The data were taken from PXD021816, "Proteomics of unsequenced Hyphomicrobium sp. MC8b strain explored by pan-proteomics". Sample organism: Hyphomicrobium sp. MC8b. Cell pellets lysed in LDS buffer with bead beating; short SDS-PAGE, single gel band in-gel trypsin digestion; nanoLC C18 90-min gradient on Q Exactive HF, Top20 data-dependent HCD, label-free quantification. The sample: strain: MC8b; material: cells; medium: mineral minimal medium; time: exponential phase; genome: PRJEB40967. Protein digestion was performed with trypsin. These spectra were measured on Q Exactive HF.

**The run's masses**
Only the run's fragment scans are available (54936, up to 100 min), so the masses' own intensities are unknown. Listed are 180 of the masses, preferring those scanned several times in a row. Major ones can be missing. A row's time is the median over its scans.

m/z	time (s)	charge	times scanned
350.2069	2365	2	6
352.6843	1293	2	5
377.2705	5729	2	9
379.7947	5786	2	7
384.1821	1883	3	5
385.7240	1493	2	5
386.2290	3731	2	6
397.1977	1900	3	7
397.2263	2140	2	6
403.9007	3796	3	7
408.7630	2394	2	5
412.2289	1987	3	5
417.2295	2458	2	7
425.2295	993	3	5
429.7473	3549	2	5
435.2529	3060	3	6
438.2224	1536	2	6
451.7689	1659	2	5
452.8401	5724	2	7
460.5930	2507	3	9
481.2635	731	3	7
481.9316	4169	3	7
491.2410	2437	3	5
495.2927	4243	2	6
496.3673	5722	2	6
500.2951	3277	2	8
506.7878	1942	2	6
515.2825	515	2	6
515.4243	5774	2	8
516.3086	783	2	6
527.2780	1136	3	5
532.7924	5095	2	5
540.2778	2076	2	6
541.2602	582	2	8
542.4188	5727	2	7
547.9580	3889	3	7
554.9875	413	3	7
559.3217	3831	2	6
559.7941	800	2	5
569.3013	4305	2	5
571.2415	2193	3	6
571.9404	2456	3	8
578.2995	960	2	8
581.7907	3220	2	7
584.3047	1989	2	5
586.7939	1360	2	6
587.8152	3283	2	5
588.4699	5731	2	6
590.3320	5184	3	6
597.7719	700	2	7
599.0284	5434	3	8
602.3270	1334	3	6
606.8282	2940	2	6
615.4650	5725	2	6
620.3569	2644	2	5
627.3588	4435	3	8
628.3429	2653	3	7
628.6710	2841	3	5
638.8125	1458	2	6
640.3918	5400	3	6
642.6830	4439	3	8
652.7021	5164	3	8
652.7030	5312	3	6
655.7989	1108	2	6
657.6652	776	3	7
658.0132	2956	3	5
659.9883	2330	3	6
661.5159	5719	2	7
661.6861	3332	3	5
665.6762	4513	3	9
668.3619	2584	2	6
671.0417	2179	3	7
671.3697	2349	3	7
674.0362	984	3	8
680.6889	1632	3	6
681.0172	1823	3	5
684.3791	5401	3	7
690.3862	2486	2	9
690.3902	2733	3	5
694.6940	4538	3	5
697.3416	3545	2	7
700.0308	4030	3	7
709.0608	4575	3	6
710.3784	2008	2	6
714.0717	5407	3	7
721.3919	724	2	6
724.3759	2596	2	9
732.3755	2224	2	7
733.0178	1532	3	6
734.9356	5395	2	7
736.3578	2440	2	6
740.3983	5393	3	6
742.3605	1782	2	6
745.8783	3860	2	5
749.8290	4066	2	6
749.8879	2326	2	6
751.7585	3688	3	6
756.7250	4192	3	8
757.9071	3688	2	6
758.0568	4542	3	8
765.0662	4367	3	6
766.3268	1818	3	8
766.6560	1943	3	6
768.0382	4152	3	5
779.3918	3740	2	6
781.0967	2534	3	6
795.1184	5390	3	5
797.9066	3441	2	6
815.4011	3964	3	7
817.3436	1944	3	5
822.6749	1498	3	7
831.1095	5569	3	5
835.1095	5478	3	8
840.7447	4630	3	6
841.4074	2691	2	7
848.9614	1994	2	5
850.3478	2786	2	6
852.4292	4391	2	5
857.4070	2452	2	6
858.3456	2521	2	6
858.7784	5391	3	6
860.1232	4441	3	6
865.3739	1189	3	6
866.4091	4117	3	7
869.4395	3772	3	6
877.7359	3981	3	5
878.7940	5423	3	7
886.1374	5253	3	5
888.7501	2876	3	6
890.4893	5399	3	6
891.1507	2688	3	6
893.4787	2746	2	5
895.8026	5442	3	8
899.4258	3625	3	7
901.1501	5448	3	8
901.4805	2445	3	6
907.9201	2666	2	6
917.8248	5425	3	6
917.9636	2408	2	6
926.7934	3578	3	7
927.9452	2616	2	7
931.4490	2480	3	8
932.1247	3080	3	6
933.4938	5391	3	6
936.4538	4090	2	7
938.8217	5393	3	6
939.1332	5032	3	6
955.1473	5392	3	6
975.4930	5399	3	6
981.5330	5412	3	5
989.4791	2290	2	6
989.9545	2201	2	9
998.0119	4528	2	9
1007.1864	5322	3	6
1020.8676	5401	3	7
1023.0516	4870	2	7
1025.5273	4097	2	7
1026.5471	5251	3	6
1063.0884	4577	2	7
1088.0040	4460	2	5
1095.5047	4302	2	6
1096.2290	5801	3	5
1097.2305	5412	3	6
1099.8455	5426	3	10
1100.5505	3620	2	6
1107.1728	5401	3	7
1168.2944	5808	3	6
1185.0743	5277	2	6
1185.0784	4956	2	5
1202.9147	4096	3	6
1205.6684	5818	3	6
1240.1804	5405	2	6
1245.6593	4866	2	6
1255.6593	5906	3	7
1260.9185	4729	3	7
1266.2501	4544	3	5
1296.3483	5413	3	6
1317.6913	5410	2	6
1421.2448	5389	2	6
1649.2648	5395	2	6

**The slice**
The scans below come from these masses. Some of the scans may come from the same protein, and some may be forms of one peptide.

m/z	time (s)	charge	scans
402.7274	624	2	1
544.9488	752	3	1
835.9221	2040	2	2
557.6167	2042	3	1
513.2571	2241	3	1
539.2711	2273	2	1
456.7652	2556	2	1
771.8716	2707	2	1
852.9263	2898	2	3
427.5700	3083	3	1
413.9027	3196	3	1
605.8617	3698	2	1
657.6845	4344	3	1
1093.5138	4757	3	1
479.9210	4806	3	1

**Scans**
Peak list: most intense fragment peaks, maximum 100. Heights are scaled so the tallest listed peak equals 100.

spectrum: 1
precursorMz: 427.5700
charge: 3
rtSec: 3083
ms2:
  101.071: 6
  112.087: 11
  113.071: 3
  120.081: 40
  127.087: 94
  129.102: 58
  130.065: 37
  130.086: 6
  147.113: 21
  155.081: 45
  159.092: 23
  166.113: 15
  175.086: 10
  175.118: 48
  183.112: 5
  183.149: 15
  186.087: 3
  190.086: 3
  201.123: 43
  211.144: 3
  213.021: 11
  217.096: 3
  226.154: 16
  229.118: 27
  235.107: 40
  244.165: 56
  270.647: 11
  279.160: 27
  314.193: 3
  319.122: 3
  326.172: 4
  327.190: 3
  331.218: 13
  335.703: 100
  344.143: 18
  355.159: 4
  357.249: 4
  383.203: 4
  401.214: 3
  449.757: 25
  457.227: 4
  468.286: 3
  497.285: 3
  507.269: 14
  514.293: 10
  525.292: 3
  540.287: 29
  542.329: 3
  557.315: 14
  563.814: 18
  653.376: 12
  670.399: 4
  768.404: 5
Best match: GPLDLDLPERR
Probability: 0.99
Competing matches: none close
Labelled peaks: 175.118 [y1+] | 331.218 [y2+] | 166.113 [y2++] | 557.315 [y4+] | 279.160 [y4++] | 670.399 [y5+] | 335.703 [y5++] | 449.757 [y7++] | 507.269 [y8++] | 563.814 [y9++] | 155.081 [b2+] | 314.193 [y2-NH3+] | 540.287 [y4-NH3+] | 270.647 [y4-NH3++] | 653.376 [y5-NH3+] | 327.190 [y5-NH3++] | 768.404 [y6-NH3+] | 127.087 [a2+] | 183.149 [int. PL-CO] | 201.123 [int. LD-CO] | 211.144 [int. PL] | 229.118 [int. LD] | 326.172 [int. PLD] | 344.143 [int. DLD] | 383.203 [int. PER] | 457.227 [int. LDLD] | 112.087 [immonium R-NH3]

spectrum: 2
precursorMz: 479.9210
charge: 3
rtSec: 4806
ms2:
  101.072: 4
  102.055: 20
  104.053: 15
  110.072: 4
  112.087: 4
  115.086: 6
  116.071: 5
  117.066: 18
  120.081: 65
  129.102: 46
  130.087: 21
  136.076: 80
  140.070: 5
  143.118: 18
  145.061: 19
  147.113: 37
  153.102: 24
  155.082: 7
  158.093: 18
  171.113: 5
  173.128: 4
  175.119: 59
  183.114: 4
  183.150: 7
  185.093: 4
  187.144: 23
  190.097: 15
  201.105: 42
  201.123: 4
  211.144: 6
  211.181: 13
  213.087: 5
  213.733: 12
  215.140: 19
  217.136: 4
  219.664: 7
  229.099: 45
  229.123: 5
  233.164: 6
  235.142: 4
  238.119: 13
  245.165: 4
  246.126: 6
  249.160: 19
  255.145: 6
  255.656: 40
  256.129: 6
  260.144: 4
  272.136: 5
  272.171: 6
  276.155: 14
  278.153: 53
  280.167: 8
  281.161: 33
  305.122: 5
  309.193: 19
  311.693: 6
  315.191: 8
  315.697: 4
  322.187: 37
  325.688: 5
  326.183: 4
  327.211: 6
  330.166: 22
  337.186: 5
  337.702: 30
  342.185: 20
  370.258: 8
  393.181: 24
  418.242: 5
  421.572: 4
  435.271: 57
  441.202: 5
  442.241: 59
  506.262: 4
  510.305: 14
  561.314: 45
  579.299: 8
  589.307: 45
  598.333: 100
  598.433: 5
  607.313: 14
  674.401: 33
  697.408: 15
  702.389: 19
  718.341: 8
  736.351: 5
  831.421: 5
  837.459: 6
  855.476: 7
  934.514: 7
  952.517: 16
Best match: GLRDFLETLDMK
Probability: 0.99
Competing matches: none close
Labelled peaks: 147.113 [y1+] | 278.153 [y2+] | 393.181 [y3+] | 506.262 [y4+] | 607.313 [y5+] | 736.351 [y6+] | 171.113 [b2+] | 327.211 [b3+] | 442.241 [b4+] | 589.307 [b5+] | 702.389 [b6+] | 831.421 [b7+] | 129.102 [y1-H2O+] | 130.087 [y1-NH3+] | 260.144 [y2-H2O+] | 718.341 [y6-H2O+] | 153.102 [b2-H2O+] | 143.118 [a2+] | 561.314 [a5+] | 674.401 [a6+] | 330.166 [int. TLD] | 102.055 [immonium E] | 104.053 [immonium M] | 112.087 [immonium R-NH3] | 120.081 [immonium F]

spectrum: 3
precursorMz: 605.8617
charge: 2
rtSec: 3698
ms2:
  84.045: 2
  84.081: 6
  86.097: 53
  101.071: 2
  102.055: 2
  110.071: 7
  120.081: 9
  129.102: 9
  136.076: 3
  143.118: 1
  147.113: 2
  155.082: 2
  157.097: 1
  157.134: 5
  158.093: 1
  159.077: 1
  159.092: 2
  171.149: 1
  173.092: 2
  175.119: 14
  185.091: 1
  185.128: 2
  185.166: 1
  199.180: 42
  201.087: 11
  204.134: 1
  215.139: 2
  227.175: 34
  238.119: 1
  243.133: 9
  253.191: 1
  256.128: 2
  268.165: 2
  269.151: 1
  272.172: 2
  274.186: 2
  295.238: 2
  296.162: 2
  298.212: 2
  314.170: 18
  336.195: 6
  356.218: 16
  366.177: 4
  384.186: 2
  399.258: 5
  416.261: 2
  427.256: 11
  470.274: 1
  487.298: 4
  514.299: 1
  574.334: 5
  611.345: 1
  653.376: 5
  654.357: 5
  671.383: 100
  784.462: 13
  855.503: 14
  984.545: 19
Best match: LLEAIPSAGALR
Probability: 0.99
Competing matches: none close
Labelled peaks: 175.119 [y1+] | 416.261 [y4+] | 487.298 [y5+] | 574.334 [y6+] | 671.383 [y7+] | 336.195 [y7++] | 784.462 [y8+] | 855.503 [y9+] | 984.545 [y10+] | 227.175 [b2+] | 356.218 [b3+] | 427.256 [b4+] | 158.093 [y1-NH3+] | 470.274 [y5-NH3+] | 653.376 [y7-H2O+] | 654.357 [y7-NH3+] | 199.180 [a2+] | 399.258 [a4+] | 157.097 [int. PS-CO] | 157.134 [int. AI-CO] | 159.077 [int. SA] | 173.092 [int. EA-CO] | 185.091 [int. PS] | 185.128 [int. AI] | 201.087 [int. EA] | 215.139 [int. LE-CO] | 238.119 [int. PSA-H2O] | 243.133 [int. LE] | 256.128 [int. PSA] | 296.162 [int. LEA-H2O] | 314.170 [int. LEA] | 384.186 [int. PSAGA] | 84.045 [immonium E-H2O] | 86.097 [immonium L/I] | 102.055 [immonium E]

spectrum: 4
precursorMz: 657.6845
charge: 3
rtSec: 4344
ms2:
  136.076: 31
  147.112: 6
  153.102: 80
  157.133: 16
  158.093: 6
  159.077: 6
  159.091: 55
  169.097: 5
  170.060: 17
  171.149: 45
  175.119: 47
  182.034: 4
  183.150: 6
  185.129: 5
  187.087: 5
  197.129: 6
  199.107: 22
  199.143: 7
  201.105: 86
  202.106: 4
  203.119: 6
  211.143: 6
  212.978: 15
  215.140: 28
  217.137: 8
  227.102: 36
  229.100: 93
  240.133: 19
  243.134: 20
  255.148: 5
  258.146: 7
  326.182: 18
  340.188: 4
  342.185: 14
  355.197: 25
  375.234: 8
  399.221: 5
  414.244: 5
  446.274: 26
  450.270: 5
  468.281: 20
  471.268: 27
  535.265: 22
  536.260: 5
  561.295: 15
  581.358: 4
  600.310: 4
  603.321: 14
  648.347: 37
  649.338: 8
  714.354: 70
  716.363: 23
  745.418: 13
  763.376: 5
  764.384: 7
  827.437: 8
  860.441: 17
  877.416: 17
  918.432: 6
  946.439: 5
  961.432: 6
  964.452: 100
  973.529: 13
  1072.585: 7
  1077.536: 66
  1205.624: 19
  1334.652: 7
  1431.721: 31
Best match: VVPMLPEKISNDLC(+57.02)SLR
Probability: 0.99
Competing matches: none close
Labelled peaks: 175.119 [y1+] | 375.234 [y3+] | 535.265 [y4+] | 648.347 [y5+] | 763.376 [y6+] | 877.416 [y7+] | 964.452 [y8+] | 1077.536 [y9+] | 1205.624 [y10+] | 603.321 [y10++] | 1334.652 [y11+] | 1431.721 [y12+] | 716.363 [y12++] | 199.143 [b2+] | 158.093 [y1-NH3+] | 946.439 [y8-H2O+] | 764.384 [y13-NH3++] | 171.149 [a2+] | 340.188 [int. LPE] | 342.185 [int. PML] | 355.197 [int. PEK] | 468.281 [int. LPEK]

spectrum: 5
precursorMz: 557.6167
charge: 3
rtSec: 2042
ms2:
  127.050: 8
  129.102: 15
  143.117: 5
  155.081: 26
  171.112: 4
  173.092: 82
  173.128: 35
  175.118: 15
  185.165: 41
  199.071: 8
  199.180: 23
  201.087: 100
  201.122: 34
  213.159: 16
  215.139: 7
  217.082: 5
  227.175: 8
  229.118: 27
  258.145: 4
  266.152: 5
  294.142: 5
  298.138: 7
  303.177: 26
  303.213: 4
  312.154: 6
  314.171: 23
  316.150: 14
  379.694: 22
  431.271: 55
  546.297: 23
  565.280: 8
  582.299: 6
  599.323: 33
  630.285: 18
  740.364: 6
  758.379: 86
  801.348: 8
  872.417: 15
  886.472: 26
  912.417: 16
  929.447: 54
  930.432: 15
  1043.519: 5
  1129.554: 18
Best match: AEIVESLGNPDDQRK
Probability: 0.99
Competing matches: none close
Labelled peaks: 303.213 [y2+] | 431.271 [y3+] | 546.297 [y4+] | 758.379 [y6+] | 379.694 [y6++] | 872.417 [y7+] | 929.447 [y8+] | 1129.554 [y10+] | 565.280 [y10++] | 201.087 [b2+] | 314.171 [b3+] | 129.102 [y1-H2O+] | 740.364 [y6-H2O+] | 912.417 [y8-NH3+] | 173.092 [a2+] | 143.117 [int. LG-CO] | 171.112 [int. LG] | 173.128 [int. SL-CO] | 185.165 [int. IV-CO] | 199.071 [int. ES-H2O] | 201.122 [int. SL] | 213.159 [int. IV] | 217.082 [int. ES] | 229.118 [int. VE] | 258.145 [int. SLG] | 298.138 [int. VES-H2O] | 316.150 [int. VES]

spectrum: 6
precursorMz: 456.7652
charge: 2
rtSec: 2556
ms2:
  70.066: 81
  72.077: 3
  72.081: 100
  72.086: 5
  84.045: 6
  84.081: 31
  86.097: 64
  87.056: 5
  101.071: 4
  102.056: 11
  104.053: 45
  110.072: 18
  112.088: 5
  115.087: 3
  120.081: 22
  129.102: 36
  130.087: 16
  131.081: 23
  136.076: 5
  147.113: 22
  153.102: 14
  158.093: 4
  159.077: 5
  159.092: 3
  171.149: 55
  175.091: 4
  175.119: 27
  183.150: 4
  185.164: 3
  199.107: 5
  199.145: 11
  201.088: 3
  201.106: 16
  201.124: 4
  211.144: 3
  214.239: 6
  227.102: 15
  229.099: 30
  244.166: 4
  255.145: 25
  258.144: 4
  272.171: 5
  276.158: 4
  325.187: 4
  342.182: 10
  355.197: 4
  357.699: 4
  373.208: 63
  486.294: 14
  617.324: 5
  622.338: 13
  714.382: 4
Against scan 4, the neutral mass is about 1058.52 Da lighter. The peaks in common include scan 4's b2+. Moved by the same mass: scan 4's y10+ to 147.113 (y1+ here), y12+ to 373.208 (y3+ here).
Best match: VVPMLPEK
Probability: 0.99
Competing matches: none close
Labelled peaks: 147.113 [y1+] | 276.158 [y2+] | 373.208 [y3+] | 486.294 [y4+] | 617.324 [y5+] | 714.382 [y6+] | 357.699 [y6++] | 199.145 [b2+] | 129.102 [y1-H2O+] | 130.087 [y1-NH3+] | 258.144 [y2-H2O+] | 355.197 [y3-H2O+] | 171.149 [a2+] | 183.150 [int. LP-CO] | 199.107 [int. PE-CO] | 201.106 [int. PM-CO] | 211.144 [int. LP] | 227.102 [int. PE] | 229.099 [int. PM] | 342.182 [int. PML] | 70.066 [immonium P] | 72.081 [immonium V] | 84.045 [immonium E-H2O] | 84.081 [immonium K-NH3] | 86.097 [immonium L/I] | 102.056 [immonium E] | 104.053 [immonium M]

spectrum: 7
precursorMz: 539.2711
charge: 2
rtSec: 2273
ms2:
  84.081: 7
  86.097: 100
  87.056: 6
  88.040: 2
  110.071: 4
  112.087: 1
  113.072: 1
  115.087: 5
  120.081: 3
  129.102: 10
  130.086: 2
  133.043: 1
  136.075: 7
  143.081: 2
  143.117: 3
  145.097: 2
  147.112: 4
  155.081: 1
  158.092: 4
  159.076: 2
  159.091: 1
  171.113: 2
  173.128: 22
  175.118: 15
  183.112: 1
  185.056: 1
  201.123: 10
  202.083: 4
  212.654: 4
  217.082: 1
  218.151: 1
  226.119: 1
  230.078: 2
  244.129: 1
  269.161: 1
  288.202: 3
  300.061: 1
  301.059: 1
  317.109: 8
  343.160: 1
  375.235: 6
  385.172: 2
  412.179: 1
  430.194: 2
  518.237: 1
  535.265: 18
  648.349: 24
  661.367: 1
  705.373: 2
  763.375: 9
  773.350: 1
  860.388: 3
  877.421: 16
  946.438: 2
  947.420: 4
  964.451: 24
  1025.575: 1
Relative to scan 4, this peptide measures about 893.50 Da lighter. The peaks in common include that scan's y1+, y3+, y4+, y5+, y6+, y7+ and y8+.
Best match: ISNDLC(+57.02)SLR
Probability: 0.99
Competing matches: none close
Labelled peaks: 175.118 [y1+] | 288.202 [y2+] | 375.235 [y3+] | 535.265 [y4+] | 648.349 [y5+] | 763.375 [y6+] | 877.421 [y7+] | 964.451 [y8+] | 201.123 [b2+] | 430.194 [b4+] | 158.092 [y1-NH3+] | 518.237 [y4-NH3+] | 860.388 [y7-NH3+] | 946.438 [y8-H2O+] | 947.420 [y8-NH3+] | 183.112 [b2-H2O+] | 412.179 [b4-H2O+] | 173.128 [a2+] | 202.083 [int. SN] | 230.078 [int. ND] | 317.109 [int. SND] | 343.160 [int. NDL] | 86.097 [immonium L/I] | 87.056 [immonium N] | 88.040 [immonium D] | 112.087 [immonium R-NH3] | 133.043 [immonium C(cam)]

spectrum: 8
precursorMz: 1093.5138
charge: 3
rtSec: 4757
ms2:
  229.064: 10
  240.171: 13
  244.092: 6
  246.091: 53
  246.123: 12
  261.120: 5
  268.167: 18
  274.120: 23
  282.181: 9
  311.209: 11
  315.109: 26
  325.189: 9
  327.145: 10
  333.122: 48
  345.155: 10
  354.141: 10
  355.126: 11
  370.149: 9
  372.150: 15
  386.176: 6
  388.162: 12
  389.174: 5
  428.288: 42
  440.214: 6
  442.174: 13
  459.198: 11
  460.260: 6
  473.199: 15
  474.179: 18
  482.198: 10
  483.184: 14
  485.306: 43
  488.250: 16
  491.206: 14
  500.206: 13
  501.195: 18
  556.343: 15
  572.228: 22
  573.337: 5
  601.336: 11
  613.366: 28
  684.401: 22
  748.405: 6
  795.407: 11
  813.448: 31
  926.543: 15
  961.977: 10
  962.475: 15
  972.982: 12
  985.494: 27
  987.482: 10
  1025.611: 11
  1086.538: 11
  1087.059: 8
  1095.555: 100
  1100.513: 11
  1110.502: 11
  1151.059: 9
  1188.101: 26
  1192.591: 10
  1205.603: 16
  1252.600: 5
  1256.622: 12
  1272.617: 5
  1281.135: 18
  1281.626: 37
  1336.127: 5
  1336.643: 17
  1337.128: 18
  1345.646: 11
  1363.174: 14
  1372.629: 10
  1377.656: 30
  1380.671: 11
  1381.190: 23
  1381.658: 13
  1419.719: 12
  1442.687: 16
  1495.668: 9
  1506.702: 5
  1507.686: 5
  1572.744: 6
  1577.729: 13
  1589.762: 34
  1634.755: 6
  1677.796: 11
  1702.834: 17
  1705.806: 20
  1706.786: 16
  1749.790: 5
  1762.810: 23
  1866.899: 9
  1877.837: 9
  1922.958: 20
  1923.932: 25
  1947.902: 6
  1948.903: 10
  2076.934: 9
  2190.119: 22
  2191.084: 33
Best match: MNSWAQGEGQPGLGYIFWRDGED(+14.02)GGAGPIAK
Probability: 0.35
Competing matches: MNSWAQGEGQPGLGYIFWRDGE(+14.02)DGGAGPIAK, probability 0.25
Labelled peaks for the leading candidate: 428.288 [y4+] | 485.306 [y5+] | 556.343 [y6+] | 613.366 [y7+] | 985.494 [y11+] | 1100.513 [y12+] | 1256.622 [y13+] | 1442.687 [y14+] | 1589.762 [y15+] | 1702.834 [y16+] | 1922.958 [y18+] | 961.977 [y18++] | 2190.119 [y21+] | 1095.555 [y21++] | 1188.101 [y23++] | 1252.600 [y24++] | 1281.135 [y25++] | 1380.671 [y27++] | 246.091 [b2+] | 333.122 [b3+] | 1572.744 [y15-NH3+] | 1086.538 [y21-H2O++] | 1087.059 [y21-NH3++] | 1151.059 [y22-NH3++] | 1272.617 [y25-NH3++] | 1336.127 [y26-H2O++] | 1336.643 [y26-NH3++] | 229.064 [b2-NH3+] | 315.109 [b3-H2O+] | 501.195 [b4-H2O+] | 572.228 [b5-H2O+] | 244.092 [int. GEG] | 246.123 [int. SW-CO] | 268.167 [int. PGL] | 274.120 [int. SW] | 282.181 [int. PIA] | 325.189 [int. PGLG] | 327.145 [int. SWA-H2O] | 345.155 [int. SWA] | 370.149 [int. NSW-H2O] | 372.150 [int. QGEG] | 388.162 [int. NSW] | 459.198 [int. NSWA] | 488.250 [int. PGLGY] | 601.336 [int. PGLGYI] | 962.475 [y18++ isotope] | 1281.626 [y25++ isotope]

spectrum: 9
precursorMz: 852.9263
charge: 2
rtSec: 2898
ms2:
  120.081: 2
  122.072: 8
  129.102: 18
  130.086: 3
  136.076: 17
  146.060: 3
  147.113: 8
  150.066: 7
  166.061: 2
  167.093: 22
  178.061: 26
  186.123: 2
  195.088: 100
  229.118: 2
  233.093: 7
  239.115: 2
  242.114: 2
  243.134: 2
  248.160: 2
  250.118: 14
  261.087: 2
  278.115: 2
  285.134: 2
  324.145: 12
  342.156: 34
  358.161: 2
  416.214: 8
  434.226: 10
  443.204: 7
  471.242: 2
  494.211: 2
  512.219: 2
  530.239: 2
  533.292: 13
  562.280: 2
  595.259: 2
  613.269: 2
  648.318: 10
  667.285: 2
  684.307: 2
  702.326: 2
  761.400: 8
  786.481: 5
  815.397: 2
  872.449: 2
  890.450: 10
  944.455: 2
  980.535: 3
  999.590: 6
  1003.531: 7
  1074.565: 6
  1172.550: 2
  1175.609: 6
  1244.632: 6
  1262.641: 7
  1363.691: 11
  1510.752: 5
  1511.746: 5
Best match: GHFTSTAIELDVEGTK
Probability: 0.99
Competing matches: none close
Labelled peaks: 147.113 [y1+] | 248.160 [y2+] | 434.226 [y4+] | 533.292 [y5+] | 648.318 [y6+] | 761.400 [y7+] | 890.450 [y8+] | 1003.531 [y9+] | 1074.565 [y10+] | 1175.609 [y11+] | 1262.641 [y12+] | 1363.691 [y13+] | 1510.752 [y14+] | 195.088 [b2+] | 342.156 [b3+] | 443.204 [b4+] | 530.239 [b5+] | 702.326 [b7+] | 815.397 [b8+] | 944.455 [b9+] | 1172.550 [b11+] | 129.102 [y1-H2O+] | 130.086 [y1-NH3+] | 416.214 [y4-H2O+] | 872.449 [y8-H2O+] | 1244.632 [y12-H2O+] | 324.145 [b3-H2O+] | 512.219 [b5-H2O+] | 613.269 [b6-H2O+] | 684.307 [b7-H2O+] | 167.093 [a2+] | 229.118 [int. LD] | 243.134 [int. IE] | 285.134 [int. HF] | 358.161 [int. ELD] | 471.242 [int. IELD] | 120.081 [immonium F] | 1511.746 [y14+ isotope]

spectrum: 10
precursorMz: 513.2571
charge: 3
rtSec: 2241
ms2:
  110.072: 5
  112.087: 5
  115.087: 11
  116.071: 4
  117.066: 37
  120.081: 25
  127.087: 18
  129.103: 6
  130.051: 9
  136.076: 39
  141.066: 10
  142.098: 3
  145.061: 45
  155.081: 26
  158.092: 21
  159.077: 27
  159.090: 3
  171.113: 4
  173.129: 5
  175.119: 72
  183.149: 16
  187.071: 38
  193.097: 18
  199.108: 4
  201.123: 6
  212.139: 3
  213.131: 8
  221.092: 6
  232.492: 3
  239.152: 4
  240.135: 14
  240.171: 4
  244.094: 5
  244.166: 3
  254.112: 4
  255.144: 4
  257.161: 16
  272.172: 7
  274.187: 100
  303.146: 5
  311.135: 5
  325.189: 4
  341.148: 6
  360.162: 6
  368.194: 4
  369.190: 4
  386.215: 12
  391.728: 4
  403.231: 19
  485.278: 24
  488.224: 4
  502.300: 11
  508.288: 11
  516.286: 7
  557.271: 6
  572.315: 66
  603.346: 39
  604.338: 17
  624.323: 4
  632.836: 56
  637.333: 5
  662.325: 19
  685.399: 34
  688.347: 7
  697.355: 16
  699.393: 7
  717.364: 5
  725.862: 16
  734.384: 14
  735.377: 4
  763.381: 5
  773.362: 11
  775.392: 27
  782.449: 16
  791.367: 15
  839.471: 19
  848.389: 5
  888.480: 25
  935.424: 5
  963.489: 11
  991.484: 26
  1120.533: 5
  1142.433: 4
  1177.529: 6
Best match: SGT(+27.99)GYRLGDTVEVR
Probability: 0.90
Competing matches: none close
Labelled peaks: 175.119 [y1+] | 274.187 [y2+] | 403.231 [y3+] | 502.300 [y4+] | 603.346 [y5+] | 775.392 [y7+] | 888.480 [y8+] | 632.836 [y11++] | 697.355 [y12++] | 725.862 [y13++] | 145.061 [b2+] | 763.381 [b7+] | 935.424 [b9+] | 158.092 [y1-NH3+] | 257.161 [y2-NH3+] | 485.278 [y4-NH3+] | 624.323 [y11-NH3++] | 688.347 [y12-H2O++] | 717.364 [y13-NH3++] | 117.066 [a2+] | 735.377 [a7+] | 159.077 [int. GT(+27.99)-CO] | 171.113 [int. LG] | 173.129 [int. TV-CO] | 187.071 [int. GT(+27.99)] | 193.097 [int. GY-CO] | 201.123 [int. TV] | 221.092 [int. GY] | 244.094 [int. GT(+27.99)G] | 112.087 [immonium R-NH3] | 136.076 [immonium Y]

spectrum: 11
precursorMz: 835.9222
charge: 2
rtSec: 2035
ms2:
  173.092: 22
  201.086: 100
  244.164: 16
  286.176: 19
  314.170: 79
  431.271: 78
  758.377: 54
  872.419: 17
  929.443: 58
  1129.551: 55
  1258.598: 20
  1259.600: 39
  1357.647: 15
The same neutral mass as scan 5, at another charge and at about the same time. Recurring here: that scan's b2+, b3+, y3+, y6+, y7+, y8+ and y10+.
Best match: AEIVESLGNPDDQRK
Probability: 0.99
Competing matches: none close
Labelled peaks: 431.271 [y3+] | 758.377 [y6+] | 872.419 [y7+] | 929.443 [y8+] | 1129.551 [y10+] | 1258.598 [y11+] | 201.086 [b2+] | 314.170 [b3+] | 173.092 [a2+] | 286.176 [a3+]

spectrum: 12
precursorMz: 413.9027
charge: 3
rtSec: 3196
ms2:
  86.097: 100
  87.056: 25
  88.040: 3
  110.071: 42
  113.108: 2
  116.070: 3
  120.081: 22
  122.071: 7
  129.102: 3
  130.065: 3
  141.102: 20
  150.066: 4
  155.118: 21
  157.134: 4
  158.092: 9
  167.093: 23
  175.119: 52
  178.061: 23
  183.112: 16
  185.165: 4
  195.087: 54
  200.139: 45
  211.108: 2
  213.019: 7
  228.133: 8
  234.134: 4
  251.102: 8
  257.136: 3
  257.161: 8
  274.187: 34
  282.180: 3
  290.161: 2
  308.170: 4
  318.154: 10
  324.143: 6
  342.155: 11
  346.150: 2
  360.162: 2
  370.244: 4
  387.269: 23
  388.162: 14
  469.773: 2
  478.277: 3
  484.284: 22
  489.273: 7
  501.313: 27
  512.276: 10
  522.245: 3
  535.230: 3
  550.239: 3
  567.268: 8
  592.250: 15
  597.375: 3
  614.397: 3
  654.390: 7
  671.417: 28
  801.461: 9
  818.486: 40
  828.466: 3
Best match: NIGHFGLNLVR
Probability: 0.99
Competing matches: none close
Labelled peaks: 175.119 [y1+] | 274.187 [y2+] | 387.269 [y3+] | 501.313 [y4+] | 614.397 [y5+] | 671.417 [y6+] | 818.486 [y7+] | 478.277 [y8++] | 228.133 [b2+] | 158.092 [y1-NH3+] | 370.244 [y3-NH3+] | 484.284 [y4-NH3+] | 597.375 [y5-NH3+] | 654.390 [y6-NH3+] | 801.461 [y7-NH3+] | 211.108 [b2-NH3+] | 87.056 [a1+] | 200.139 [a2+] | 257.161 [a3+] | 167.093 [int. GH-CO] | 195.087 [int. GH] | 308.170 [int. IGH] | 342.155 [int. GHF] | 86.097 [immonium L/I] | 110.071 [immonium H] | 120.081 [immonium F]

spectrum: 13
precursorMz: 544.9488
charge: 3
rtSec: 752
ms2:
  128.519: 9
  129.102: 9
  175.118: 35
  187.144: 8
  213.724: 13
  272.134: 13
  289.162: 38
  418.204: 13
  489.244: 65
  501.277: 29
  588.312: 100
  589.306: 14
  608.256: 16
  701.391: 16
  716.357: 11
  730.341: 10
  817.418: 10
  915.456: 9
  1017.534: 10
Best match: ASKRDDGTTLVAENR
Probability: 0.99
Competing matches: none close
Labelled peaks: 175.118 [y1+] | 289.162 [y2+] | 418.204 [y3+] | 489.244 [y4+] | 588.312 [y5+] | 701.391 [y6+] | 730.341 [b7+] | 272.134 [y2-NH3+]

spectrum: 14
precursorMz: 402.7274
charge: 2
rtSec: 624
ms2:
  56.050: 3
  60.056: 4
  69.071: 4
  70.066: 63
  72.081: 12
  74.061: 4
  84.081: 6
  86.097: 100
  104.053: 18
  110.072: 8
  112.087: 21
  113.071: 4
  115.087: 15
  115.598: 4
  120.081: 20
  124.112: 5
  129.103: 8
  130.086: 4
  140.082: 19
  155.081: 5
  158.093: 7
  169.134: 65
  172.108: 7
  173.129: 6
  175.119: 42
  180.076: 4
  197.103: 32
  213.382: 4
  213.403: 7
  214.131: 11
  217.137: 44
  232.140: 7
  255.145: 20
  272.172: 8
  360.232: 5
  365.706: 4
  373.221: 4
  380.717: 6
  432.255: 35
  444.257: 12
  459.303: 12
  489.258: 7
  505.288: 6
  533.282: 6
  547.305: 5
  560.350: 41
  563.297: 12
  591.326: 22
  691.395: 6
Best match: GRFATPR
Probability: 0.99
Competing matches: none close
Labelled peaks: 175.119 [y1+] | 272.172 [y2+] | 373.221 [y3+] | 444.257 [y4+] | 591.326 [y5+] | 214.131 [b2+] | 533.282 [b5+] | 158.093 [y1-NH3+] | 255.145 [y2-NH3+] | 365.706 [y6-NH3++] | 197.103 [b2-NH3+] | 505.288 [a5+] | 70.066 [immonium P] | 74.061 [immonium T] | 112.087 [immonium R-NH3] | 120.081 [immonium F]

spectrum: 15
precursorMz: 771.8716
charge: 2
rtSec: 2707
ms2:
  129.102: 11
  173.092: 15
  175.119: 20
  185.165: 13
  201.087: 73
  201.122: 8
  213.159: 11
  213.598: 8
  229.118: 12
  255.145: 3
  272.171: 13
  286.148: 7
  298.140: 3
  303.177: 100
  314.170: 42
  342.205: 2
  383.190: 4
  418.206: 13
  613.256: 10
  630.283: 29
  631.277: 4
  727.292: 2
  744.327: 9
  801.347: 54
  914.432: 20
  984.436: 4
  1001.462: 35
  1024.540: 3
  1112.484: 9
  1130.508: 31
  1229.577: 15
Relative to scan 5, the neutral mass is about 128.10 Da lighter. Shared peaks include scan 5's b2+ and b3+. Moved by the same mass: scan 5's y2+ to 175.119 (y1+ here), y3+ to 303.177 (y2+ here), y4+ to 418.206 (y3+ here), y6+ to 630.283 (y5+ here), y7+ to 744.327 (y6+ here).
Best match: AEIVESLGNPDDQR
Probability: 0.99
Competing matches: none close
Labelled peaks: 175.119 [y1+] | 303.177 [y2+] | 418.206 [y3+] | 630.283 [y5+] | 744.327 [y6+] | 801.347 [y7+] | 914.432 [y8+] | 1001.462 [y9+] | 1130.508 [y10+] | 1229.577 [y11+] | 201.087 [b2+] | 314.170 [b3+] | 286.148 [y2-NH3+] | 613.256 [y5-NH3+] | 984.436 [y9-NH3+] | 173.092 [a2+] | 185.165 [int. IV-CO] | 201.122 [int. SL] | 213.159 [int. IV] | 229.118 [int. VE]

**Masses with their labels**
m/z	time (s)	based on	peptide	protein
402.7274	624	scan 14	GRFATPR	rnr
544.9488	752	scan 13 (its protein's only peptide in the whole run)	ASKRDDGTTLVAENR	smpB (rests on one peptide)
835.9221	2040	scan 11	AEIVESLGNPDDQRK	rnr
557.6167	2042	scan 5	AEIVESLGNPDDQRK	rnr
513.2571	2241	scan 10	SGT(+27.99)GYRLGDTVEVR	rnr
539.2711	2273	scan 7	ISNDLC(+57.02)SLR	rnr
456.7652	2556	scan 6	VVPMLPEK	rnr
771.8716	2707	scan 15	AEIVESLGNPDDQR	rnr
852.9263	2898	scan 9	GHFTSTAIELDVEGTK	-
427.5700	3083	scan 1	GPLDLDLPERR	a variant or close relative of rnr
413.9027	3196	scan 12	NIGHFGLNLVR	rnr
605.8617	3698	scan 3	LLEAIPSAGALR	rnr
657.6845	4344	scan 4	VVPMLPEKISNDLC(+57.02)SLR	rnr
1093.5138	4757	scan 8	MNSWAQGEGQPGLGYIFWRDGED(+14.02)GGAGPIAK (only a guess)	-
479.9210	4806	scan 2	GLRDFLETLDMK	rnr

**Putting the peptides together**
- Scans 1, 2, 3, 4, 5, 6, 7, 10, 11, 12, 14 and 15: 11 peptides of Ribonuclease R (rnr, A0A1I7N129, Hyphomicrobium facile) or of its close relatives.